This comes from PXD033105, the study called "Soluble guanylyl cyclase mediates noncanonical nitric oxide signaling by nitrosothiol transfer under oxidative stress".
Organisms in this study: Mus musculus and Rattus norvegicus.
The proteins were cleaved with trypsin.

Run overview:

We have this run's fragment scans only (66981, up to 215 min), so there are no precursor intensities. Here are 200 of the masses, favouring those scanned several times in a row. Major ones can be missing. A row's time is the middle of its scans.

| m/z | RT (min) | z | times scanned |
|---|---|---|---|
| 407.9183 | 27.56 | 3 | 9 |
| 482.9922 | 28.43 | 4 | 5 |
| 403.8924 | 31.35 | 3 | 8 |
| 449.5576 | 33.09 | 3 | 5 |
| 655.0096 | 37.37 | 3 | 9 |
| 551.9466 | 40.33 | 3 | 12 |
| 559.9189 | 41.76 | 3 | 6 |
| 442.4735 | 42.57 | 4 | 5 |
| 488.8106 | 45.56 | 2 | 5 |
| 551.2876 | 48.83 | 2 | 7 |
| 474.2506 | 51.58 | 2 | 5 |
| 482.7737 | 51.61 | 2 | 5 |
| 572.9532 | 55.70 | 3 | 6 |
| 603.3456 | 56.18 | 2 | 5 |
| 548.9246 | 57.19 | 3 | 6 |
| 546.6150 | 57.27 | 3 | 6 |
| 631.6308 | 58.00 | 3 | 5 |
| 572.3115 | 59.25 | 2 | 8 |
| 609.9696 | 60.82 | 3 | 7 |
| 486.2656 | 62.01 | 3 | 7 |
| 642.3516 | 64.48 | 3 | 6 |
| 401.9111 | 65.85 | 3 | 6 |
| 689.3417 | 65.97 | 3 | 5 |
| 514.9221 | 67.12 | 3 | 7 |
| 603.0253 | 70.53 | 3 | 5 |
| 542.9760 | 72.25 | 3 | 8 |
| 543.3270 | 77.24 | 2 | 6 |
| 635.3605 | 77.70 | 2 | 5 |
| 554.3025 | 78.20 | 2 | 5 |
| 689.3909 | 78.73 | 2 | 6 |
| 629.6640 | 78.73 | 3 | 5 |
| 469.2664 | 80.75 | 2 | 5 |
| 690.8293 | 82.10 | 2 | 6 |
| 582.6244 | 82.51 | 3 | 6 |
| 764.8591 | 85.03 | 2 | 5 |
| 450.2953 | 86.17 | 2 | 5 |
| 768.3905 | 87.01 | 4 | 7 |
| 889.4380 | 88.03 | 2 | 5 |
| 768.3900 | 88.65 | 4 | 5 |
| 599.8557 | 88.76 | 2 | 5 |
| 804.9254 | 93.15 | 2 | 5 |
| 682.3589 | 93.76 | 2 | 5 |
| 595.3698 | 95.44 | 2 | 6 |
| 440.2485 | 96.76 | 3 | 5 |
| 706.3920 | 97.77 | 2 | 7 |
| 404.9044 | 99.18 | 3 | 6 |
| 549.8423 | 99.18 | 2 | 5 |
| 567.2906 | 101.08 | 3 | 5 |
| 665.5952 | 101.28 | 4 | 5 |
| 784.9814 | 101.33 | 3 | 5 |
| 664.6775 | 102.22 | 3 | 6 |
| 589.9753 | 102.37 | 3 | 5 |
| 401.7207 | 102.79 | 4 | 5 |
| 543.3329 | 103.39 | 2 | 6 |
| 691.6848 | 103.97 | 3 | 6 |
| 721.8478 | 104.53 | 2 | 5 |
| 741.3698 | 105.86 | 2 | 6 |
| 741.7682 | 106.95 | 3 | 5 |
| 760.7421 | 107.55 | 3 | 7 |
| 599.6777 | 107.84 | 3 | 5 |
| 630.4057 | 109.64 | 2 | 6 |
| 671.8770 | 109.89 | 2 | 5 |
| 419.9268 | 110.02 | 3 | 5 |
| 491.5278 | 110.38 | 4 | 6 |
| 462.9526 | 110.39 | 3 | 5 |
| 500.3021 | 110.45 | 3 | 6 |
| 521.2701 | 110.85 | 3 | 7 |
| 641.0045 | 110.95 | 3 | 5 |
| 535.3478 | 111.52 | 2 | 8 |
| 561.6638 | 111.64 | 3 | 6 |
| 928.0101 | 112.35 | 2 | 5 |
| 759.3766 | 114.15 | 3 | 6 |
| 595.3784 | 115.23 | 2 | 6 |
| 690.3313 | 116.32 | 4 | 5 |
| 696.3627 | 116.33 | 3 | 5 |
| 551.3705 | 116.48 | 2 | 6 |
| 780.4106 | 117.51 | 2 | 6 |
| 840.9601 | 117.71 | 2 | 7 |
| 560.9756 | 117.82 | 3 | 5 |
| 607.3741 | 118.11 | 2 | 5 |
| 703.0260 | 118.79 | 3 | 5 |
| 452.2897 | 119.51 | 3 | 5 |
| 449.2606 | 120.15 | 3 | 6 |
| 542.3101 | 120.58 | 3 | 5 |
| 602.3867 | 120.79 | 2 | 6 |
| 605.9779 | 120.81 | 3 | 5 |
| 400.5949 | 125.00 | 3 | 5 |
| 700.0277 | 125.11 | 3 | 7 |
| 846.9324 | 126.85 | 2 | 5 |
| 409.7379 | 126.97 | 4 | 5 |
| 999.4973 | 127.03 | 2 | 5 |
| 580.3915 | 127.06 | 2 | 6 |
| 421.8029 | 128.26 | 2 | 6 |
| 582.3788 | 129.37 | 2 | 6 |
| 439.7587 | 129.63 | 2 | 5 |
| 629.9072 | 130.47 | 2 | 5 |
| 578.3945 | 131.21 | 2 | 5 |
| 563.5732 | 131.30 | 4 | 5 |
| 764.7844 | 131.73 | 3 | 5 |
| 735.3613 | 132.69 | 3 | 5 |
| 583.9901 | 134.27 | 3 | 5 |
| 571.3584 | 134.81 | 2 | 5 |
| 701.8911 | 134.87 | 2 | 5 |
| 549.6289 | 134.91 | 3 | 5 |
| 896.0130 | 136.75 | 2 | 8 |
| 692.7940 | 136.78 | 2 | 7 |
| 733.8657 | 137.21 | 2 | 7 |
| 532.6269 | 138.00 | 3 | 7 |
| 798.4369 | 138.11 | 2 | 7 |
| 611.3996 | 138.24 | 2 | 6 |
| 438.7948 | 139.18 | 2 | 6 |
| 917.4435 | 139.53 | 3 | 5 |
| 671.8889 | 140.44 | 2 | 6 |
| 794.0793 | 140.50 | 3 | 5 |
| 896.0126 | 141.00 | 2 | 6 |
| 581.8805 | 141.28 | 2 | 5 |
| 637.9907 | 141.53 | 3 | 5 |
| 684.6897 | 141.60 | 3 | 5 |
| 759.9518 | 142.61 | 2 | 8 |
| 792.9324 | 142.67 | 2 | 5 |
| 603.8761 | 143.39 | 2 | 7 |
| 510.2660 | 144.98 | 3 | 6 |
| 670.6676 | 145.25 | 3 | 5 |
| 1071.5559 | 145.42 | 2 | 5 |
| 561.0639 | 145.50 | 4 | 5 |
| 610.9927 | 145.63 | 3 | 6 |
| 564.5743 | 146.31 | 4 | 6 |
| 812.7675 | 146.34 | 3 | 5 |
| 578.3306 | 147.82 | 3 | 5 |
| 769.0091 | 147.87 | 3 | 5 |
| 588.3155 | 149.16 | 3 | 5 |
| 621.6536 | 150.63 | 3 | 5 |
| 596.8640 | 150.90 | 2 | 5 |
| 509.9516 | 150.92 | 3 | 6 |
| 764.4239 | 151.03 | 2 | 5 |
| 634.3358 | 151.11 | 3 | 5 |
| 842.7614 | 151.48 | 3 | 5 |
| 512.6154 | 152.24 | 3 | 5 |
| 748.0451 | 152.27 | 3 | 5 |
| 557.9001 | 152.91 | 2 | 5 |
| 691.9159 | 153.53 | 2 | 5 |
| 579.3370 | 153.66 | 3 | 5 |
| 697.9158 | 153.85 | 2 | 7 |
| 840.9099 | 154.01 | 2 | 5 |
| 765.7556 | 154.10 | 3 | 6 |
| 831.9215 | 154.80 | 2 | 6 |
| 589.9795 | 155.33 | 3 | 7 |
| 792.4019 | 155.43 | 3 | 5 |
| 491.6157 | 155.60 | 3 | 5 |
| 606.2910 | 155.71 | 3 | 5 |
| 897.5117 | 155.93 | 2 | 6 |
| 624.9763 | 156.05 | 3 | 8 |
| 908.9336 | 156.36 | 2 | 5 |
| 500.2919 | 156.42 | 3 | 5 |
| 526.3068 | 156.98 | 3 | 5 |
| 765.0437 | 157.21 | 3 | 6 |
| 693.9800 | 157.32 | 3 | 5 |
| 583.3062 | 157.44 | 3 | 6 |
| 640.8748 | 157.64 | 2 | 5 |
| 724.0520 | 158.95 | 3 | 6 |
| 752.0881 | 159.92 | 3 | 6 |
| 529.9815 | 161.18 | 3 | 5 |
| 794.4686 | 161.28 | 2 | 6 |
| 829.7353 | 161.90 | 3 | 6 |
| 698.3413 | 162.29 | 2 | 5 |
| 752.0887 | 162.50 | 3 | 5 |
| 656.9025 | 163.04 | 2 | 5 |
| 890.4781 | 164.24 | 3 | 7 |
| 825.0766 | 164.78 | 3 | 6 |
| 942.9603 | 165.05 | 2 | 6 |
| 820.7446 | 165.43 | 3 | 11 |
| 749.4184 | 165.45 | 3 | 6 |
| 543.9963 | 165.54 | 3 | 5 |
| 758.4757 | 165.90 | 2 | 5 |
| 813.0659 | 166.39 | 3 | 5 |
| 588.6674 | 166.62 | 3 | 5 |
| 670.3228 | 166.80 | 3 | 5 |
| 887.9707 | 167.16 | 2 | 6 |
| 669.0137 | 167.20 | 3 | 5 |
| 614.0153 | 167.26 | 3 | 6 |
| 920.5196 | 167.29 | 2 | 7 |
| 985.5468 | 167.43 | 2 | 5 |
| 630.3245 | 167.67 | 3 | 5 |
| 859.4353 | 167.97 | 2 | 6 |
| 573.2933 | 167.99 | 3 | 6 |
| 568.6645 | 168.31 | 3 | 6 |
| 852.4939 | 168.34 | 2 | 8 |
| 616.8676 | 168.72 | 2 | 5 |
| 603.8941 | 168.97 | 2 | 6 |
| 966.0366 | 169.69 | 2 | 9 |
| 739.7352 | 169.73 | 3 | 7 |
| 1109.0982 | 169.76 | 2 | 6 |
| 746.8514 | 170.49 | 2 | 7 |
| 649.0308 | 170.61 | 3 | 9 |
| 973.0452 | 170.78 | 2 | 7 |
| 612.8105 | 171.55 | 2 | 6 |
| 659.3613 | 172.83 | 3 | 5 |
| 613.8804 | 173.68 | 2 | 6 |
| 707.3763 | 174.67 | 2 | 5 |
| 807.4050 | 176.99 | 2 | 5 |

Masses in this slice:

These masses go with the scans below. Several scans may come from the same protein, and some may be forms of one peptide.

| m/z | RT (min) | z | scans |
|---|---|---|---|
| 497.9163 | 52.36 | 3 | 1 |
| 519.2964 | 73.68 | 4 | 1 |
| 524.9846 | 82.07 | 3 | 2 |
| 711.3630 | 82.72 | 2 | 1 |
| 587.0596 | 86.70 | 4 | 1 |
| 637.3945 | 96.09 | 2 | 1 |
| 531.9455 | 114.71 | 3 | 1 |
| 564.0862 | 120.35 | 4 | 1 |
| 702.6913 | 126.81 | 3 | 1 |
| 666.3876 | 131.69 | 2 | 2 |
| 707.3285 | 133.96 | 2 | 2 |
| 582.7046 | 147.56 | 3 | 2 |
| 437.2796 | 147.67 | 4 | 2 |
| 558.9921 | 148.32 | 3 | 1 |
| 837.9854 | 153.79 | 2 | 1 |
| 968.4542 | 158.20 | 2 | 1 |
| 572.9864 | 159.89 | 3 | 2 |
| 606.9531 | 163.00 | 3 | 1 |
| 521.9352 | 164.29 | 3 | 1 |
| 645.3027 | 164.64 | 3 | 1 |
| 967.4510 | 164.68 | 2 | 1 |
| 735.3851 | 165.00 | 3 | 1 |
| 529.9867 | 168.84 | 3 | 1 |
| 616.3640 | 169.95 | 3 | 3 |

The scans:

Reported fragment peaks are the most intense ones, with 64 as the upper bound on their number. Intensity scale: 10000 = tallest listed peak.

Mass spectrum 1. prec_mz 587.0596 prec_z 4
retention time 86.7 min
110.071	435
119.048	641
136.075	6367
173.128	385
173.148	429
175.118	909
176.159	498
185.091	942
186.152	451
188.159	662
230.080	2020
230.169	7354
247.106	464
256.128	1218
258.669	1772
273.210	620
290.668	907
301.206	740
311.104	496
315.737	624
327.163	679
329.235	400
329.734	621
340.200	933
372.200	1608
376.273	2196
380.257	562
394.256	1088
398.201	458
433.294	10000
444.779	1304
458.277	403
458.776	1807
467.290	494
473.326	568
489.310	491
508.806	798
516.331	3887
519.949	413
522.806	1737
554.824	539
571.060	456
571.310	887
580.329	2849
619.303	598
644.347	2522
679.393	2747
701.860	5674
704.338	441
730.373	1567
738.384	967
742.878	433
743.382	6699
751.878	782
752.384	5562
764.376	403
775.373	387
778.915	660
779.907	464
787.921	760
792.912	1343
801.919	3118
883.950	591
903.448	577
Top hit: [+229.1629]-AK[+229.1629]EEQQDDTVYM[+15.9949]GK[+229.1629]
Certainty: near certain, 99%
Protein: Dynactin subunit 1 (Dctn1, P28023, Rattus norvegicus)
Peaks accounted for:
376.273	y1 +K[+229.1629]
433.294	y2 +G
580.329	y3 +M[+15.9949]
290.668	y3(2+)
372.200	y4(2+) +Y
301.206	b1 +[+229.1629]-A
329.734	b2(2+) +K[+229.1629]
394.256	b3(2+) +E
458.776	b4(2+) +E
522.806	b5(2+) +Q
644.347	b7(2+) +QD
701.860	b8(2+) +D
752.384	b9(2+) +T
801.919	b10(2+) +V
516.331	y3-CH4SO
258.669	y3-CH4SO(2+)
679.393	y4-CH4SO
340.200	y4-CH4SO(2+)
792.912	b10-H2O(2+)
273.210	a1
571.060	prec-CH4SO(4+)
311.104	int YM[+15.9949]
136.075	imm Y
230.169	cleaved tag
571.310	prec-CH4SO(4+) 13C

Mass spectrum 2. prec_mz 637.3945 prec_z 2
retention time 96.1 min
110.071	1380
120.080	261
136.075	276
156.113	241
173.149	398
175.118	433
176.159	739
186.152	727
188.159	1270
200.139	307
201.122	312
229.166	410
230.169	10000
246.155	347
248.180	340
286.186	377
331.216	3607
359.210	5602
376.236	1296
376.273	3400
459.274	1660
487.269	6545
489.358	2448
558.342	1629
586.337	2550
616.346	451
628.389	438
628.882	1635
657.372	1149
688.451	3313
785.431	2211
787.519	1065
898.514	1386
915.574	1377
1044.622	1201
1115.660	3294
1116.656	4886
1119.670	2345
Top hit: [+229.1629]-EQVAQLK[+229.1629]
Certainty: near certain, 99%
Protein: Dynactin subunit 1 (Dctn1, P28023, Rattus norvegicus) (or a close relative)
Peaks accounted for:
376.273	y1 +K[+229.1629]
489.358	y2 +L
688.451	y4 +AQ
787.519	y5 +V
915.574	y6 +Q
359.210	b1 +[+229.1629]-E
487.269	b2 +Q
586.337	b3 +V
657.372	b4 +A
785.431	b5 +Q
898.514	b6 +L
331.216	a1
459.274	a2
558.342	a3
628.389	prec-H2O(2+)
628.882	prec-NH3(2+)
230.169	cleaved tag

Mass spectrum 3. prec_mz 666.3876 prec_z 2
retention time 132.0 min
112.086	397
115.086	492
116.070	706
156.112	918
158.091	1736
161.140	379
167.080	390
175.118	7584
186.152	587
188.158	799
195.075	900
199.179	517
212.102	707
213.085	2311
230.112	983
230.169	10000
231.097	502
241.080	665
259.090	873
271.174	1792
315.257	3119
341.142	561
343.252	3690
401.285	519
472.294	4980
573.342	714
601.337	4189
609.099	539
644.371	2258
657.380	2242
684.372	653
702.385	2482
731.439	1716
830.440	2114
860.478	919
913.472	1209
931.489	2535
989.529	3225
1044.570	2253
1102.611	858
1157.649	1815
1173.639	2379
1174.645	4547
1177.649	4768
Top hit: [+229.1629]-LEETQTLLR
Certainty: near certain, 99%
Protein: Dynactin subunit 1 (Dctn1, P28023, Rattus norvegicus)
Peaks accounted for:
175.118	y1 +R
401.285	y3 +LL
731.439	y6 +TQT
860.478	y7 +E
989.529	y8 +E
343.252	b1 +[+229.1629]-L
472.294	b2 +E
601.337	b3 +E
702.385	b4 +T
830.440	b5 +Q
931.489	b6 +T
1044.570	b7 +L
1157.649	b8 +L
158.091	y1-NH3
271.174	y2-NH3
684.372	b4-H2O
913.472	b6-H2O
315.257	a1
573.342	a3
657.380	prec-H2O(2+)
212.102	int TQ-H2O
213.085	int ET-H2O
230.112	int TQ
231.097	int ET
241.080	int EE-H2O
259.090	int EE
112.086	imm R-NH3
230.169	cleaved tag

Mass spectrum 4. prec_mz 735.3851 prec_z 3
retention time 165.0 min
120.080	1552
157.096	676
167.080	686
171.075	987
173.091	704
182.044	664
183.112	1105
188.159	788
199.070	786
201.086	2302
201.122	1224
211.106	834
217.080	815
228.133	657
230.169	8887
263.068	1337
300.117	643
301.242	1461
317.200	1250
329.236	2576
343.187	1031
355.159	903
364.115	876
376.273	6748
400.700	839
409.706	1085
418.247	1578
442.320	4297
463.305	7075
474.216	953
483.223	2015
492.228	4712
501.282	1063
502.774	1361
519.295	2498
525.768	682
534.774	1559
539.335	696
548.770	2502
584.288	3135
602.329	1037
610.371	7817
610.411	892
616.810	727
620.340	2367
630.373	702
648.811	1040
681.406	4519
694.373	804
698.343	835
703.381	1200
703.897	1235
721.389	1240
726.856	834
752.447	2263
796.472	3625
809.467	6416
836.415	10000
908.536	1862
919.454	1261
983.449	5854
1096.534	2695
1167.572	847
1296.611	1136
Top hit: [+229.1629]-STTTTDM[+15.9949]IAEVGAAFSK[+229.1629]
Certainty: near certain, 99%
Protein: ATP-dependent (S)-NAD(P)H-hydrate dehydratase (Naxd, D4AAT7, Rattus norvegicus)
Peaks accounted for:
376.273	y1 +K[+229.1629]
463.305	y2 +S
610.371	y3 +F
681.406	y4 +A
752.447	y5 +A
809.467	y6 +G
908.536	y7 +V
317.200	b1 +[+229.1629]-S
418.247	b2 +T
519.295	b3 +T
620.340	b4 +T
721.389	b5 +T
836.415	b6 +D
983.449	b7 +M[+15.9949]
1096.534	b8 +I
1167.572	b9 +A
1296.611	b10 +E
501.282	b3-H2O
602.329	b4-H2O
703.381	b5-H2O
919.454	b7-CH4SO
157.096	int VG
173.091	int AE-CO
199.070	int TD-H2O
201.086	int AE
217.080	int TD
228.133	int VGA
263.068	int DM[+15.9949]
364.115	int TDM[+15.9949]
120.080	imm F
230.169	cleaved tag

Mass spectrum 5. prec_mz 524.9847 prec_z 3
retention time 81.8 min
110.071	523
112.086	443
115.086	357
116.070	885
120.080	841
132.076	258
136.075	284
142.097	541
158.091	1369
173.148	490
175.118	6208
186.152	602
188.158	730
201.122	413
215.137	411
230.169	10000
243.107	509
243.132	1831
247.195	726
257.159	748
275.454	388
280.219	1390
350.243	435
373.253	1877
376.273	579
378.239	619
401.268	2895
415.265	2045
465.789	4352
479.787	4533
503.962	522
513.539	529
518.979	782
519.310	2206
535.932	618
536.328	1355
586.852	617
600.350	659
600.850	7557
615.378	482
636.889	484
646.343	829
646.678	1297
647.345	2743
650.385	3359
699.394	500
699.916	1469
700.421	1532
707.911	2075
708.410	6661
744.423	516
Top hit: [+229.1629]-K[+229.1629]NQELEVVR
Certainty: near certain, 99%
Protein: Dynactin subunit 1 (Dctn1, P28023, Rattus norvegicus)
Peaks accounted for:
175.118	y1 +R
373.253	y3 +VV
615.378	y5 +LE
744.423	y6 +E
415.265	b3(2+) +[+229.1629]-K[+229.1629]NQ
479.787	b4(2+) +E
536.328	b5(2+) +L
600.850	b6(2+) +E
650.385	b7(2+) +V
699.916	b8(2+) +V
158.091	y1-NH3
257.159	y2-NH3
518.979	prec-H2O(3+)
519.310	prec-NH3(3+)
215.137	int EL-CO
243.107	int NQ
243.132	int EL
112.086	imm R-NH3
230.169	cleaved tag
700.421	b8(2+) 13C

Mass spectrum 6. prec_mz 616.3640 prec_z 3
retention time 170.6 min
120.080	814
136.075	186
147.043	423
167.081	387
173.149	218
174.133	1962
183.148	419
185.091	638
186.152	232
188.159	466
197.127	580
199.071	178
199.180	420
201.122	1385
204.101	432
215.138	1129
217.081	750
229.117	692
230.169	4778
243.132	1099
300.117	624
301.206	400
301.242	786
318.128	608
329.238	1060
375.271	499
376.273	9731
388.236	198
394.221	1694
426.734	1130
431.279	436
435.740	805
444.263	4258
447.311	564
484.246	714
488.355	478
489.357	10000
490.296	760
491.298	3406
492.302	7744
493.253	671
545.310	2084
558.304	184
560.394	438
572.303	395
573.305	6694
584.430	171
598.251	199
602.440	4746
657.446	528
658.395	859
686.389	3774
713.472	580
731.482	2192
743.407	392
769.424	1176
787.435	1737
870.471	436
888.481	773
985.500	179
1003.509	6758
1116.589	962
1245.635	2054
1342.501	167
Top hit: [+229.1629]-VDELTTDLEILK[+229.1629]
Certainty: near certain, 99%
Protein: Dynactin subunit 1 (Dctn1, P28023, Rattus norvegicus)
Peaks accounted for:
376.273	y1 +K[+229.1629]
489.357	y2 +L
602.440	y3 +I
731.482	y4 +E
329.238	b1 +[+229.1629]-V
444.263	b2 +D
573.305	b3 +E
686.389	b4 +L
787.435	b5 +T
888.481	b6 +T
1003.509	b7 +D
1116.589	b8 +L
1245.635	b9 +E
584.430	y3-H2O
713.472	y4-H2O
769.424	b5-H2O
870.471	b6-H2O
985.500	b7-H2O
301.242	a1
545.310	a3
658.395	a4
197.127	int LT-H2O
199.071	int TD-H2O
201.122	int DL-CO
215.138	int LT
217.081	int TD
229.117	int DL
243.132	int EL
300.117	int TTD-H2O
318.128	int TTD
230.169	cleaved tag

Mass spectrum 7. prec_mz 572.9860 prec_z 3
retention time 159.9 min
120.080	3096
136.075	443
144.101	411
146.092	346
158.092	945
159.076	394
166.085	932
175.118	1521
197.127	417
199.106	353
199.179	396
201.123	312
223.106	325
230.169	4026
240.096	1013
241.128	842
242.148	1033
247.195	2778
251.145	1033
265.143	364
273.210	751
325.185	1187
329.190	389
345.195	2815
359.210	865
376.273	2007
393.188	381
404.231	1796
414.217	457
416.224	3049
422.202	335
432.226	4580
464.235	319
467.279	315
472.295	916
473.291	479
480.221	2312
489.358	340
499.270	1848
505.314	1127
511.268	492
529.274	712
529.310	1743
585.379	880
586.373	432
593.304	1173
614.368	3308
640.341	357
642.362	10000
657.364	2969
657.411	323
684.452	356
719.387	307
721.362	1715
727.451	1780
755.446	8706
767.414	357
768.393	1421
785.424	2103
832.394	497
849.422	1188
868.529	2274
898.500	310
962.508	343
Top hit: [+229.1629]-DSPLLLQQISAM[+15.9949]R
Certainty: near certain, 99%
Protein: Dynactin subunit 1 (Dctn1, P28023, Rattus norvegicus)
Peaks accounted for:
175.118	y1 +R
393.188	y3 +AM[+15.9949]
480.221	y4 +S
593.304	y5 +I
721.362	y6 +Q
849.422	y7 +Q
962.508	y8 +L
345.195	b1 +[+229.1629]-D
432.226	b2 +S
529.274	b3 +P
642.362	b4 +L
755.446	b5 +L
868.529	b6 +L
158.092	y1-NH3
329.190	y3-CH4SO
416.224	y4-CH4SO
529.310	y5-CH4SO
657.364	y6-CH4SO
785.424	y7-CH4SO
832.394	y7-NH3
898.500	y8-CH4SO
414.217	b2-H2O
511.268	b3-H2O
404.231	a2
614.368	a4
727.451	a5
159.076	int SA
201.123	int IS
242.148	int LQ
230.169	cleaved tag

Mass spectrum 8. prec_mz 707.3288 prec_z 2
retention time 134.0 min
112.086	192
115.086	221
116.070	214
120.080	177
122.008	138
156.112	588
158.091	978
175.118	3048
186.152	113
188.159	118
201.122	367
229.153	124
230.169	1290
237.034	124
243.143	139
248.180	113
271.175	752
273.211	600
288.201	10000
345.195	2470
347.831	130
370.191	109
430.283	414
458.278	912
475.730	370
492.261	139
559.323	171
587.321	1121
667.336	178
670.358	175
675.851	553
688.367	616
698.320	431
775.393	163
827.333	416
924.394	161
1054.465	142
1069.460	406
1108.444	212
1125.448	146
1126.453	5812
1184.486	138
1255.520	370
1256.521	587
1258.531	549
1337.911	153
Top hit: [+229.1629]-DLETSC[+45.9877]SDIR
Certainty: near certain, 99%
Protein: Dynactin subunit 1 (Dctn1, P28023, Rattus norvegicus)
Peaks accounted for:
175.118	y1 +R
288.201	y2 +I
827.333	y7
1069.460	y9 +LE
345.195	b1 +[+229.1629]-D
458.278	b2 +L
587.321	b3 +E
688.367	b4 +T
775.393	b5 +S
924.394	b6 +C[+45.9877]
1126.453	b8 +SD
158.091	y1-NH3
271.175	y2-NH3
670.358	b4-H2O
1108.444	b8-H2O
430.283	a2
559.323	a3
698.320	prec-H2O(2+)
237.034	int SC[+45.9877]
112.086	imm R-NH3
230.169	cleaved tag

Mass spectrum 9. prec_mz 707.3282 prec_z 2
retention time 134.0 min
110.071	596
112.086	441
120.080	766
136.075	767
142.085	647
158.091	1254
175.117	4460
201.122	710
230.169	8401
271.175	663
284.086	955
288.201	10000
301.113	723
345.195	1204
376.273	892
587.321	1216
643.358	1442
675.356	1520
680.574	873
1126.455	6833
Same precursor as scan 8 and at about the same time. The peaks in common include that scan's b1, b3, b8, y1 and y2.
Top hit: [+229.1629]-DLETSC[+45.9877]SDIR
Certainty: very likely, 90%
Protein: Dynactin subunit 1 (Dctn1, P28023, Rattus norvegicus)
Peaks accounted for:
175.117	y1 +R
288.201	y2 +I
345.195	b1 +[+229.1629]-D
587.321	b3 +LE
1126.455	b8
158.091	y1-NH3
271.175	y2-NH3
112.086	imm R-NH3
230.169	cleaved tag

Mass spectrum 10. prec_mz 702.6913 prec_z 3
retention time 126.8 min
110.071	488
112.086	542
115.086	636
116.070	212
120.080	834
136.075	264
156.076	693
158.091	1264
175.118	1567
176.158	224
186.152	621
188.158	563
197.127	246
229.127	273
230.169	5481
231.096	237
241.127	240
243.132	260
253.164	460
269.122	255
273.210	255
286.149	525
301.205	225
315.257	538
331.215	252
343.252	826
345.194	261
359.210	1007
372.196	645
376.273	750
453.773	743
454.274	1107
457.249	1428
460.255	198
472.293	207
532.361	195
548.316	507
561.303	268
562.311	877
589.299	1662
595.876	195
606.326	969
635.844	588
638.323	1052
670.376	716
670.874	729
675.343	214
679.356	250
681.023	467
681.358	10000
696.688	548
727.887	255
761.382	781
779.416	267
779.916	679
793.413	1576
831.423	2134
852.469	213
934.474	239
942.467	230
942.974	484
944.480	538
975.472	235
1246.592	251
Top hit: [+229.1629]-ETELELREQLDM[+15.9949]AGAR
Certainty: very likely, 90%
Protein: Dynactin subunit 1 (Dctn1, P28023, Rattus norvegicus)
Peaks accounted for:
175.118	y1 +R
638.323	y11(2+)
359.210	b1 +[+229.1629]-E
460.255	b2 +T
589.299	b3 +E
831.423	b5 +LE
679.356	b9(2+)
793.413	b11(2+) +LD
158.091	y1-NH3
229.127	y2-NH3
286.149	y3-NH3
457.249	y5-CH4SO
606.326	b8-H2O(2+)
331.215	a1
561.303	a3
681.358	prec-CH4SO(3+)
696.688	prec-H2O(3+)
112.086	imm R-NH3
230.169	cleaved tag

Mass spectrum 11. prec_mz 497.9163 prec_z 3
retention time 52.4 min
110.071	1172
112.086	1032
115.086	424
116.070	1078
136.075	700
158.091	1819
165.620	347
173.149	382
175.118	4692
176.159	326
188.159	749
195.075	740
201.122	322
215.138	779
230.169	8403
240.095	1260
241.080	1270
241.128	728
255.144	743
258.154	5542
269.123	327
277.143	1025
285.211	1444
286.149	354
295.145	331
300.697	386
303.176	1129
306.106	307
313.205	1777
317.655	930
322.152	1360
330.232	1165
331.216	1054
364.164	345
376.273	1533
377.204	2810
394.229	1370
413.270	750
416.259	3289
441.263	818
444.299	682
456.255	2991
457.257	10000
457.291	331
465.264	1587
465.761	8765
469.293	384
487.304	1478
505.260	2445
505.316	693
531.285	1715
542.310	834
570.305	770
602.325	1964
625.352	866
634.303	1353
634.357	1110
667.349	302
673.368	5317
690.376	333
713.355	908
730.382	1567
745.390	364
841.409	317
Top hit: [+229.1629]-M[+15.9949]QEQQADLQR
Certainty: near certain, 99%
Protein: Dynactin subunit 1 (Dctn1, P28023, Rattus norvegicus)
Peaks accounted for:
175.118	y1 +R
303.176	y2 +Q
416.259	y3 +L
531.285	y4 +D
602.325	y5 +A
730.382	y6 +Q
377.204	b1 +[+229.1629]-M[+15.9949]
505.260	b2 +Q
634.303	b3 +E
158.091	y1-NH3
286.149	y2-NH3
713.355	y6-NH3
841.409	y7-NH3
441.263	b2-CH4SO
570.305	b3-CH4SO
112.086	imm R-NH3
230.169	cleaved tag

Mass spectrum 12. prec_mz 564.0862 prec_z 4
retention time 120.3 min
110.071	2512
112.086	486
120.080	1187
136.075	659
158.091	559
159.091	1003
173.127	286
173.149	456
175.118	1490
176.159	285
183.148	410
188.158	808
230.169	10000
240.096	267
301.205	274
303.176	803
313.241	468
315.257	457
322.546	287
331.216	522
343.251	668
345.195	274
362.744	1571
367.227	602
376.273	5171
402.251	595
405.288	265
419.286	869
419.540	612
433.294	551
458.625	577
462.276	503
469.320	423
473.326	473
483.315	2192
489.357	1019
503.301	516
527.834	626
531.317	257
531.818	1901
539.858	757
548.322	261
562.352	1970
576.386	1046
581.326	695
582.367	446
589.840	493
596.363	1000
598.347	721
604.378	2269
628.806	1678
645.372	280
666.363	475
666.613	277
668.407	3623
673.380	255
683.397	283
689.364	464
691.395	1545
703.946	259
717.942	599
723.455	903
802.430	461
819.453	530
Top hit: [+229.1629]-HK[+229.1629]IQLEQVQEWK[+229.1629]
Certainty: near certain, 99%
Protein: Dynactin subunit 1 (Dctn1, P28023, Rattus norvegicus)
Peaks accounted for:
376.273	y1 +K[+229.1629]
562.352	y2 +W
691.395	y3 +E
819.453	y4 +Q
367.227	b1 +[+229.1629]-H
362.744	b2(2+) +K[+229.1629]
419.286	b3(2+) +I
483.315	b4(2+) +Q
322.546	b4(3+)
539.858	b5(2+) +L
604.378	b6(2+) +E
668.407	b7(2+) +Q
717.942	b8(2+) +V
673.380	y3-H2O
802.430	y4-NH3
110.071	imm H
159.091	imm W
230.169	cleaved tag

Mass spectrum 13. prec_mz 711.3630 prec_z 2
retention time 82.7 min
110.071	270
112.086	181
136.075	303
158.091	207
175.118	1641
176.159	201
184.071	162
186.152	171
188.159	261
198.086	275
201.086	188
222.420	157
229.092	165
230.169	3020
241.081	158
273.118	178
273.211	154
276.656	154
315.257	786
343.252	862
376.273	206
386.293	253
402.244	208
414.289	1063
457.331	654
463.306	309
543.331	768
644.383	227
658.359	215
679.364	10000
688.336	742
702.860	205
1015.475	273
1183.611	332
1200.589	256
Top hit: [+229.1629]-LAETM[+15.9949]NNIDR
Certainty: likely, 80%
Also possible: none of these (long shot, 20%)
Protein: Formin-binding protein 1-like (Fnbp1l, Q2HWF0, Rattus norvegicus), if the peptide is right
Peaks accounted for:
175.118	y1 +R
343.252	b1 +[+229.1629]-L
414.289	b2 +A
543.331	b3 +E
644.383	b4 +T
158.091	y1-NH3
273.118	y2-NH3
1015.475	y9-CH4SO
1183.611	b9-CH4SO
315.257	a1
386.293	a2
679.364	prec-CH4SO(2+)
112.086	imm R-NH3
230.169	cleaved tag

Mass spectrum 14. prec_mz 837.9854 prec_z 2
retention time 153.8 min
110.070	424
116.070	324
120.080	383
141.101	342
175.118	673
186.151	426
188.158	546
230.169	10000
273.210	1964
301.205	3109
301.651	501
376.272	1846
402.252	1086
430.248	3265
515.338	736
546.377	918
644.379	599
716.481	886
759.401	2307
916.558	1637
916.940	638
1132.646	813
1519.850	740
Top hit: [+229.1629]-AEITDAEGLGLK[+229.1629]
Certainty: near certain, 99%
Protein: Dynactin subunit 1 (Dctn1, P28023, Rattus norvegicus)
Peaks accounted for:
376.272	y1 +K[+229.1629]
546.377	y3 +GL
716.481	y5 +GL
916.558	y7 +AE
301.205	b1 +[+229.1629]-A
430.248	b2 +E
644.379	b4 +IT
759.401	b5 +D
273.210	a1
402.252	a2
515.338	a3
230.169	cleaved tag

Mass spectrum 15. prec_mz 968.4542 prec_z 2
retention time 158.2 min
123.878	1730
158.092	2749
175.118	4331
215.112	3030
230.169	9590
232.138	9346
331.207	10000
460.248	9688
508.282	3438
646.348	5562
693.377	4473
Top hit: [+229.1629]-FTQSALDC[+45.9877]M[+15.9949]SVEVGR via the M+2 peak
Certainty: very likely, 90%
Protein: Dynactin subunit 1 (Dctn1, P28023, Rattus norvegicus)
Peaks accounted for:
175.118	y1 +R
232.138	y2 +G
331.207	y3 +V
460.248	y4 +E
646.348	y6 +SV
693.377	b4
158.092	y1-NH3
215.112	y2-NH3
230.169	cleaved tag

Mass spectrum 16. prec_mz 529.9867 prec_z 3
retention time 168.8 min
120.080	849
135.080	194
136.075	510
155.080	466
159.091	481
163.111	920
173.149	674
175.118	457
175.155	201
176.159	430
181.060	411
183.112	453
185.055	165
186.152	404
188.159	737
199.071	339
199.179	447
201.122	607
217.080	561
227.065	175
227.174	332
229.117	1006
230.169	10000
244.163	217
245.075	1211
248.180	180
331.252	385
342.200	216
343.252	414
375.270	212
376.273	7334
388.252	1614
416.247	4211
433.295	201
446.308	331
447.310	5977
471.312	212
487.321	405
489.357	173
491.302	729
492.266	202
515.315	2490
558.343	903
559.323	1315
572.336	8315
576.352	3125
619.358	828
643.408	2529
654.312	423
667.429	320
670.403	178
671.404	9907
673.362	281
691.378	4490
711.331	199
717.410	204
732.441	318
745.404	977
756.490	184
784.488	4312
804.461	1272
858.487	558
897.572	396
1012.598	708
Top hit: [+229.1629]-WVGVILDEAK[+229.1629]
Certainty: near certain, 99%
Protein: Dynactin subunit 1 (Dctn1, P28023, Rattus norvegicus)
Peaks accounted for:
376.273	y1 +K[+229.1629]
447.310	y2 +A
576.352	y3 +E
691.378	y4 +D
804.461	y5 +L
416.247	b1 +[+229.1629]-W
515.315	b2 +V
572.336	b3 +G
671.404	b4 +V
784.488	b5 +I
897.572	b6 +L
1012.598	b7 +D
558.343	y3-H2O
559.323	y3-NH3
673.362	y4-H2O
388.252	a1
487.321	a2
643.408	a4
756.490	a5
199.179	int IL-CO
201.122	int LD-CO
217.080	int DE-CO
227.065	int DE-H2O
227.174	int IL
229.117	int LD
245.075	int DE
342.200	int ILD
159.091	imm W
230.169	cleaved tag

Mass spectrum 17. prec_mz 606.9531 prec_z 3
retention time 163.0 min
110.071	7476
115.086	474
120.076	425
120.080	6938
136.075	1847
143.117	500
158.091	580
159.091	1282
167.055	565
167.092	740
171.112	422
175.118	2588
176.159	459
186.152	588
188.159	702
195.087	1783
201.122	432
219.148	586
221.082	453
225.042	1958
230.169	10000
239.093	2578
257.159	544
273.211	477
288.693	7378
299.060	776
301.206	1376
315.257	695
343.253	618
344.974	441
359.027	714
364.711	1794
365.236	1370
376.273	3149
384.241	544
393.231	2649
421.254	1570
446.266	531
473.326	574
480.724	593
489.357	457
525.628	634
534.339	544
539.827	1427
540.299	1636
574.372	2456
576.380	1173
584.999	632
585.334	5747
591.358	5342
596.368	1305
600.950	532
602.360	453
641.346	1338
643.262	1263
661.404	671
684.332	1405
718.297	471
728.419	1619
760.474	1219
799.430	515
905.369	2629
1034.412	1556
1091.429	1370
Top hit: [+229.1629]-YFTC[+45.9877]DEGHGIFVR
Certainty: near certain, 99%
Protein: Dynactin subunit 1 (Dctn1, P28023, Rattus norvegicus)
Peaks accounted for:
175.118	y1 +R
421.254	y3 +FV
534.339	y4 +I
591.358	y5 +G
728.419	y6 +H
364.711	y6(2+)
393.231	b1 +[+229.1629]-Y
540.299	b2 +F
641.346	b3 +T
905.369	b5 +C[+45.9877]D
1034.412	b6 +E
1091.429	b7 +G
643.262	b9(2+) +HG
158.091	y1-NH3
257.159	y2-NH3
365.236	a1
600.950	prec-H2O(3+)
143.117	int GI-CO
167.092	int GH-CO
171.112	int GI
195.087	int GH
110.071	imm H
120.080	imm F
136.075	imm Y
230.169	cleaved tag

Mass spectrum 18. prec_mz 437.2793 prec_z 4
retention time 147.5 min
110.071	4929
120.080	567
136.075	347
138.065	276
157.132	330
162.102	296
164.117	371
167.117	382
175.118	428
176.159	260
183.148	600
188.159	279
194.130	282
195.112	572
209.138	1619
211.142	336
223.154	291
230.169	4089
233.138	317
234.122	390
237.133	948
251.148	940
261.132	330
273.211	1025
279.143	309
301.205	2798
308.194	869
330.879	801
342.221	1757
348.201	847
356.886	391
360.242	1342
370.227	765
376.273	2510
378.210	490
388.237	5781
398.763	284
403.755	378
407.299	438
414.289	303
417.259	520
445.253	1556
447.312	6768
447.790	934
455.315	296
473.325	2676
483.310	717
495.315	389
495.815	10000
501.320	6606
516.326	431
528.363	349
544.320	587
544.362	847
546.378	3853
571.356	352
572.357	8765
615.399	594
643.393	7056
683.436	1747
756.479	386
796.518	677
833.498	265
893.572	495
Top hit: [+229.1629]-ASLAALPPLHVAK[+229.1629]
Certainty: near certain, 99%
Protein: Dynactin subunit 1 (Dctn1, P28023, Rattus norvegicus)
Peaks accounted for:
376.273	y1 +K[+229.1629]
447.312	y2 +A
546.378	y3 +V
683.436	y4 +H
342.221	y4(2+)
796.518	y5 +L
398.763	y5(2+)
893.572	y6 +P
495.815	y7(2+) +P
330.879	y7(3+)
301.205	b1 +[+229.1629]-A
388.237	b2 +S
501.320	b3 +L
572.357	b4 +A
643.393	b5 +A
756.479	b6 +L
370.227	b2-H2O
483.310	b3-H2O
273.211	a1
360.242	a2
473.325	a3
544.362	a4
615.399	a5
167.117	int PP-CO
183.148	int LP-CO
195.112	int PP
209.138	int HV-CO
211.142	int LP
223.154	int LH-CO
237.133	int HV
251.148	int LH
308.194	int LPP
348.201	int PLH
445.253	int PPLH
544.320	int PPLHV
110.071	imm H
230.169	cleaved tag

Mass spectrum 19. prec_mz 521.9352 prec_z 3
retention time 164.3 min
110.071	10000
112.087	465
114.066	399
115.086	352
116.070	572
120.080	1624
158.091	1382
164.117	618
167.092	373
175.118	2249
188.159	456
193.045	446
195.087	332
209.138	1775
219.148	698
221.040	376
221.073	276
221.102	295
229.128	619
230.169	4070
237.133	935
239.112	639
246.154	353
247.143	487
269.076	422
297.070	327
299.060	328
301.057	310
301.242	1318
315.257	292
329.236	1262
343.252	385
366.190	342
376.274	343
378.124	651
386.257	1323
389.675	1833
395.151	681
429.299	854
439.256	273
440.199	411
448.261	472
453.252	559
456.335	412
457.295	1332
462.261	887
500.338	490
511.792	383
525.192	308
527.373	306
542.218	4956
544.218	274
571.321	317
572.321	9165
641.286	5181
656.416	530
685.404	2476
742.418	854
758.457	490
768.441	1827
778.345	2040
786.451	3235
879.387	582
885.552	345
Top hit: [+229.1629]-VGADLTHVFC[+45.9877]AR
Certainty: near certain, 99%
Protein: ATP-dependent (S)-NAD(P)H-hydrate dehydratase (Naxd, D4AAT7, Rattus norvegicus)
Peaks accounted for:
175.118	y1 +R
246.154	y2 +A
395.151	y3 +C[+45.9877]
542.218	y4 +F
641.286	y5 +V
778.345	y6 +H
389.675	y6(2+)
879.387	y7 +T
440.199	y7(2+)
329.236	b1 +[+229.1629]-V
386.257	b2 +G
457.295	b3 +A
572.321	b4 +D
685.404	b5 +L
786.451	b6 +T
462.261	b7(2+) +H
511.792	b8(2+) +V
158.091	y1-NH3
229.128	y2-NH3
378.124	y3-NH3
525.192	y4-NH3
768.441	b6-H2O
453.252	b7-H2O(2+)
301.242	a1
429.299	a3
758.457	a6
193.045	int C[+45.9877]A-CO
209.138	int HV-CO
219.148	int VF-CO
221.040	int C[+45.9877]A
221.102	int TH-H2O
237.133	int HV
239.112	int TH
247.143	int VF
269.076	int FC[+45.9877]-CO
297.070	int FC[+45.9877]
110.071	imm H
112.087	imm R-NH3
120.080	imm F
230.169	cleaved tag

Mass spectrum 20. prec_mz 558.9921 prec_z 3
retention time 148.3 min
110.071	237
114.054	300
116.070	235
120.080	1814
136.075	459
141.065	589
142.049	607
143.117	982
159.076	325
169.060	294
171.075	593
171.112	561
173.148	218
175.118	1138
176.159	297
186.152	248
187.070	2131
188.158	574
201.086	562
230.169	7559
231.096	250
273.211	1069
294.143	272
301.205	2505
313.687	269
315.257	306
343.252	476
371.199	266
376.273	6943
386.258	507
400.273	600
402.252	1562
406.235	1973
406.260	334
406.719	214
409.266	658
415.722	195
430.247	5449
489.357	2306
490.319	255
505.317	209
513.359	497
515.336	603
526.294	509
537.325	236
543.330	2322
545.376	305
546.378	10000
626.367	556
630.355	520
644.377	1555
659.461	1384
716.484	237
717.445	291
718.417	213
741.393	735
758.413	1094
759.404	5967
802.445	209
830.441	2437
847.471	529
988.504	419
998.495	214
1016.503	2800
Same neutral mass as scan 14, at another charge, but 5 min earlier. Shared peaks include that scan's b1, b2, b4, b5, y1, y3 and y5.
Top hit: [+229.1629]-AEITDAEGLGLK[+229.1629]
Certainty: near certain, 99%
Protein: Dynactin subunit 1 (Dctn1, P28023, Rattus norvegicus)
Peaks accounted for:
376.273	y1 +K[+229.1629]
489.357	y2 +L
546.378	y3 +G
659.461	y4 +L
716.484	y5 +G
301.205	b1 +[+229.1629]-A
430.247	b2 +E
543.330	b3 +I
644.377	b4 +T
759.404	b5 +D
830.441	b6 +A
1016.503	b8 +EG
626.367	b4-H2O
741.393	b5-H2O
998.495	b8-H2O
273.211	a1
402.252	a2
515.336	a3
802.445	a6
988.504	a8
143.117	int GL-CO
159.076	int DA-CO
171.112	int GL
187.070	int DA
201.086	int AE
230.169	cleaved tag

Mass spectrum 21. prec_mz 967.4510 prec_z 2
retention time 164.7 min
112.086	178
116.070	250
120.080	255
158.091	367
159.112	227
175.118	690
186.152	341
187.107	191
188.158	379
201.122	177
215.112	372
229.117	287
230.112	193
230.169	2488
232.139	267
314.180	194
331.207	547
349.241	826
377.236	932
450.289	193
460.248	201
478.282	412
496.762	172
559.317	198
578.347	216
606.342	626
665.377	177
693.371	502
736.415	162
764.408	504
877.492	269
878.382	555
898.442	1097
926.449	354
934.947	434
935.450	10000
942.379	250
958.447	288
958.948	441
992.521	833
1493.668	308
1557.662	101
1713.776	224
Top hit: [+229.1629]-FTQSALDC[+45.9877]M[+15.9949]SVEVGR
Certainty: near certain, 99%
Protein: Dynactin subunit 1 (Dctn1, P28023, Rattus norvegicus)
Peaks accounted for:
175.118	y1 +R
232.139	y2 +G
331.207	y3 +V
460.248	y4 +E
559.317	y5 +V
942.379	y8 +C[+45.9877]M[+15.9949]S
1557.662	y14
377.236	b1 +[+229.1629]-F
478.282	b2 +T
606.342	b3 +Q
693.371	b4 +S
764.408	b5 +A
877.492	b6 +L
992.521	b7 +D
158.091	y1-NH3
215.112	y2-NH3
314.180	y3-NH3
878.382	y8-CH4SO
1493.668	y14-CH4SO
349.241	a1
450.289	a2
578.347	a3
665.377	a4
736.415	a5
935.450	prec-CH4SO(2+)
958.447	prec-H2O(2+)
112.086	imm R-NH3
120.080	imm F
230.169	cleaved tag
958.948	prec-H2O(2+) 13C

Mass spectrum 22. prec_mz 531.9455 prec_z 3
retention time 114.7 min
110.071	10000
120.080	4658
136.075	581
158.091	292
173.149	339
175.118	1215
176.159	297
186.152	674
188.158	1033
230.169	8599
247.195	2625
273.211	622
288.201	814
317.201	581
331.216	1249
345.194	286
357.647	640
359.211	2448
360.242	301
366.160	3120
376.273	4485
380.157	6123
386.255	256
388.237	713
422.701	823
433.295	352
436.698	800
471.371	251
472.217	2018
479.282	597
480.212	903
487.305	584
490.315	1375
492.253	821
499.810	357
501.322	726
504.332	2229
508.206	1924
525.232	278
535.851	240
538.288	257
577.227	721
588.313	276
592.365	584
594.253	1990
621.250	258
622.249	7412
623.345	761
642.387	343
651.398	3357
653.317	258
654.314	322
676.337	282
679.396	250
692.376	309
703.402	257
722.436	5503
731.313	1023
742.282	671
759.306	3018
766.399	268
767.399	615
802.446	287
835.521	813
Top hit: [+229.1629]-EC[+45.9877]NHLAFQK[+229.1629]
Certainty: near certain, 99%
Protein: ATP-dependent (S)-NAD(P)H-hydrate dehydratase (Naxd, D4AAT7, Rattus norvegicus)
Peaks accounted for:
376.273	y1 +K[+229.1629]
504.332	y2 +Q
651.398	y3 +F
722.436	y4 +A
835.521	y5 +L
359.211	b1 +[+229.1629]-E
508.206	b2 +C[+45.9877]
622.249	b3 +N
759.306	b4 +H
380.157	b4(2+)
436.698	b5(2+) +L
472.217	b6(2+) +A
487.305	y2-NH3
742.282	b4-NH3
331.216	a1
480.212	a2
594.253	a3
731.313	a4
110.071	imm H
120.080	imm F
230.169	cleaved tag

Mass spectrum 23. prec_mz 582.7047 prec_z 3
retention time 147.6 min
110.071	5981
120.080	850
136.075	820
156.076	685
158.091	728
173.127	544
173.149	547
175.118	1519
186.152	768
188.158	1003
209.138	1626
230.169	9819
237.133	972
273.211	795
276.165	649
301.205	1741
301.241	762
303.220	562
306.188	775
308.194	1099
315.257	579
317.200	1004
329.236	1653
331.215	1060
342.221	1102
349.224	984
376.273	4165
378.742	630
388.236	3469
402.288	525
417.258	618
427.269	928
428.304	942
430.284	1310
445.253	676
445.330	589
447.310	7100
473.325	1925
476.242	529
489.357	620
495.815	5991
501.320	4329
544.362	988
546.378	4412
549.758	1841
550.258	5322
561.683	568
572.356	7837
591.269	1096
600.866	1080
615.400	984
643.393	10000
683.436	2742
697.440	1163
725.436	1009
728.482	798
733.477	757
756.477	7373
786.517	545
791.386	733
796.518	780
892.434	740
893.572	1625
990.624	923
The same neutral mass as scan 18, in a different charge state and at about the same time. Recurring here: scan 18's y1, y2, y3, y4, y4(2+), y5, y6 and y7(2+).
Top hit: [+229.1629]-ASLAALPPLHVAK[+229.1629]
Certainty: near certain, 99%
Protein: Dynactin subunit 1 (Dctn1, P28023, Rattus norvegicus)
Peaks accounted for:
376.273	y1 +K[+229.1629]
447.310	y2 +A
546.378	y3 +V
683.436	y4 +H
342.221	y4(2+)
796.518	y5 +L
893.572	y6 +P
990.624	y7 +P
495.815	y7(2+)
301.205	b1 +[+229.1629]-A
388.236	b2 +S
501.320	b3 +L
572.356	b4 +A
643.393	b5 +A
756.477	b6 +L
600.866	b10(2+)
430.284	y2-NH3
273.211	a1
473.325	a3
544.362	a4
615.400	a5
728.482	a6
209.138	int HV-CO
237.133	int HV
308.194	int LPP
445.253	int PPLH
110.071	imm H
230.169	cleaved tag

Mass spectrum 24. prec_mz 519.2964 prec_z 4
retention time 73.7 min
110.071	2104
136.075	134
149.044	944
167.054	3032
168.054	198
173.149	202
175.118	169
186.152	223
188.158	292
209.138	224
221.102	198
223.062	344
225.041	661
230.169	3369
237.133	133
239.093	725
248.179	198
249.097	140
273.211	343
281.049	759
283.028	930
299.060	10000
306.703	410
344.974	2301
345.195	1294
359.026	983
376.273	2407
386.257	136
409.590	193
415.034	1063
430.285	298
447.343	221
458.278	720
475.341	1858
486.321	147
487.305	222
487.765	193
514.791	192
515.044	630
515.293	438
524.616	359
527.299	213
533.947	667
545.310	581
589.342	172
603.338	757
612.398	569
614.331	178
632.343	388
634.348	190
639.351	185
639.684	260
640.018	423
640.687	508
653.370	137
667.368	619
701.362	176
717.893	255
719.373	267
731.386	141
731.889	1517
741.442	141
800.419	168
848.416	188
Top hit: [+229.1629]-DLSSSEK[+229.1629]QEHVK[+229.1629]
Certainty: near certain, 99%
Protein: Dynactin subunit 1 (Dctn1, P28023, Rattus norvegicus)
Peaks accounted for:
376.273	y1 +K[+229.1629]
475.341	y2 +V
612.398	y3 +H
306.703	y3(2+)
741.442	y4 +E
409.590	y6(3+) +K[+229.1629]Q
345.195	b1 +[+229.1629]-D
458.278	b2 +L
545.310	b3 +S
632.343	b4 +S
719.373	b5 +S
848.416	b6 +E
603.338	b7(2+) +K[+229.1629]
667.368	b8(2+) +Q
731.889	b9(2+) +E
800.419	b10(2+) +H
533.947	b10(3+)
527.299	b3-H2O
614.331	b4-H2O
701.362	b5-H2O
430.285	a2
514.791	prec-H2O(4+)
515.044	prec-NH3(4+)
110.071	imm H
230.169	cleaved tag
515.293	prec-NH3(4+) 13C

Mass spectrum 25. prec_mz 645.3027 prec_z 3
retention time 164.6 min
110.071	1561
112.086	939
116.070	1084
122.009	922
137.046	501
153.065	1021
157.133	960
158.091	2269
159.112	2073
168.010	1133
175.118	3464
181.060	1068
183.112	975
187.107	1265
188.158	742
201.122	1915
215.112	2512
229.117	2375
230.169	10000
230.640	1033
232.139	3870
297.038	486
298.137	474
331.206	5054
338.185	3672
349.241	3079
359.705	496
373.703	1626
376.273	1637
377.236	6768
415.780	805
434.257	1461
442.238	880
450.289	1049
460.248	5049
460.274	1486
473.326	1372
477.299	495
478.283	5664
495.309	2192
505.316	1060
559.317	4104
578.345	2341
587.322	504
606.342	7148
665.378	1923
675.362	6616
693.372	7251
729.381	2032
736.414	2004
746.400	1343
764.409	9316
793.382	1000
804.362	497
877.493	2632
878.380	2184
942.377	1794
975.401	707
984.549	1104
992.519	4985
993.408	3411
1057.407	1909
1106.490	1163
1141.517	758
Same neutral mass as scan 21, at another charge and at about the same time. The peaks in common include scan 21's b6, b7, y1, y2, y3, y4, y5 and y8.
Top hit: [+229.1629]-FTQSALDC[+45.9877]M[+15.9949]SVEVGR
Certainty: near certain, 99%
Protein: Dynactin subunit 1 (Dctn1, P28023, Rattus norvegicus)
Peaks accounted for:
175.118	y1 +R
232.139	y2 +G
331.206	y3 +V
460.248	y4 +E
559.317	y5 +V
793.382	y7 +M[+15.9949]S
942.377	y8 +C[+45.9877]
1057.407	y9 +D
377.236	b1 +[+229.1629]-F
478.283	b2 +T
606.342	b3 +Q
693.372	b4 +S
764.409	b5 +A
877.493	b6 +L
992.519	b7 +D
1141.517	b8 +C[+45.9877]
158.091	y1-NH3
215.112	y2-NH3
442.238	y4-H2O
729.381	y7-CH4SO
878.380	y8-CH4SO
993.408	y9-CH4SO
1106.490	y10-CH4SO
460.274	b2-H2O
675.362	b4-H2O
746.400	b5-H2O
349.241	a1
450.289	a2
578.345	a3
665.378	a4
736.414	a5
159.112	int SV-CO
187.107	int SV
201.122	int LD-CO
229.117	int LD
297.038	int C[+45.9877]M[+15.9949]
112.086	imm R-NH3
230.169	cleaved tag

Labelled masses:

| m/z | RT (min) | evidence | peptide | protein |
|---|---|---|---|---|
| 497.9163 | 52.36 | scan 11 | [+229.1629]-M[+15.9949]QEQQADLQR | Dctn1 |
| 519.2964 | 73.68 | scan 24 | [+229.1629]-DLSSSEK[+229.1629]QEHVK[+229.1629] | Dctn1 |
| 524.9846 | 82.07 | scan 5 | [+229.1629]-K[+229.1629]NQELEVVR | Dctn1 |
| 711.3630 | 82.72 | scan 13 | [+229.1629]-LAETM[+15.9949]NNIDR (uncertain) | Fnbp1l, if the peptide is right |
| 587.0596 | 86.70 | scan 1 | [+229.1629]-AK[+229.1629]EEQQDDTVYM[+15.9949]GK[+229.1629] | Dctn1 |
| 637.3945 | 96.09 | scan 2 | [+229.1629]-EQVAQLK[+229.1629] | Dctn1 (or a close relative) |
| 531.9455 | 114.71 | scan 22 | [+229.1629]-EC[+45.9877]NHLAFQK[+229.1629] | Naxd |
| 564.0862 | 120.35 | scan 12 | [+229.1629]-HK[+229.1629]IQLEQVQEWK[+229.1629] | Dctn1 |
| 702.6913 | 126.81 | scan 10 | [+229.1629]-ETELELREQLDM[+15.9949]AGAR | Dctn1 |
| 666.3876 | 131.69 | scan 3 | [+229.1629]-LEETQTLLR | Dctn1 |
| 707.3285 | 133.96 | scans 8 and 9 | [+229.1629]-DLETSC[+45.9877]SDIR | Dctn1 |
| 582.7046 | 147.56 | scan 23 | [+229.1629]-ASLAALPPLHVAK[+229.1629] | Dctn1 |
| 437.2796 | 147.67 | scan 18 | [+229.1629]-ASLAALPPLHVAK[+229.1629] | Dctn1 |
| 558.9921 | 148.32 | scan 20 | [+229.1629]-AEITDAEGLGLK[+229.1629] | Dctn1 |
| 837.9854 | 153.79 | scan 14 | [+229.1629]-AEITDAEGLGLK[+229.1629] | Dctn1 |
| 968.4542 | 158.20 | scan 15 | [+229.1629]-FTQSALDC[+45.9877]M[+15.9949]SVEVGR via the M+2 peak | Dctn1 |
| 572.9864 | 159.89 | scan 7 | [+229.1629]-DSPLLLQQISAM[+15.9949]R | Dctn1 |
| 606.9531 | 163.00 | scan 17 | [+229.1629]-YFTC[+45.9877]DEGHGIFVR | Dctn1 |
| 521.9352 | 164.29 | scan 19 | [+229.1629]-VGADLTHVFC[+45.9877]AR | Naxd |
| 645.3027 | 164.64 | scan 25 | [+229.1629]-FTQSALDC[+45.9877]M[+15.9949]SVEVGR | Dctn1 |
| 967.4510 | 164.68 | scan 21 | [+229.1629]-FTQSALDC[+45.9877]M[+15.9949]SVEVGR | Dctn1 |
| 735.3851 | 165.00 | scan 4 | [+229.1629]-STTTTDM[+15.9949]IAEVGAAFSK[+229.1629] | Naxd |
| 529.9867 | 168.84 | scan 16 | [+229.1629]-WVGVILDEAK[+229.1629] | Dctn1 |
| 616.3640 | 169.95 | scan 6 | [+229.1629]-VDELTTDLEILK[+229.1629] | Dctn1 |

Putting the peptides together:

- Scans 1, 2, 3, 5, 6, 7, 8, 9, 10, 11, 12, 14, 15, 16, 17, 18, 20, 21, 23, 24 and 25: 16 peptides of Dynactin subunit 1 (Dctn1, P28023, Rattus norvegicus). These scans cover residues 57-66, 78-90, 251-262, 265-274, 331-342, 378-389, 397-405, 479-494, 751-765, 785-794, 932-943, 997-1005, 1088-1100, 1120-1132, 1189-1195 and 1236-1249 of its 1280 residues. 1 of the peptides could also come from a close relative.
- Scans 4, 19 and 22: 3 peptides of ATP-dependent (S)-NAD(P)H-hydrate dehydratase (Naxd, D4AAT7, Rattus norvegicus). These scans cover residues 95-106, 311-319 and 323-339 of its 343 residues.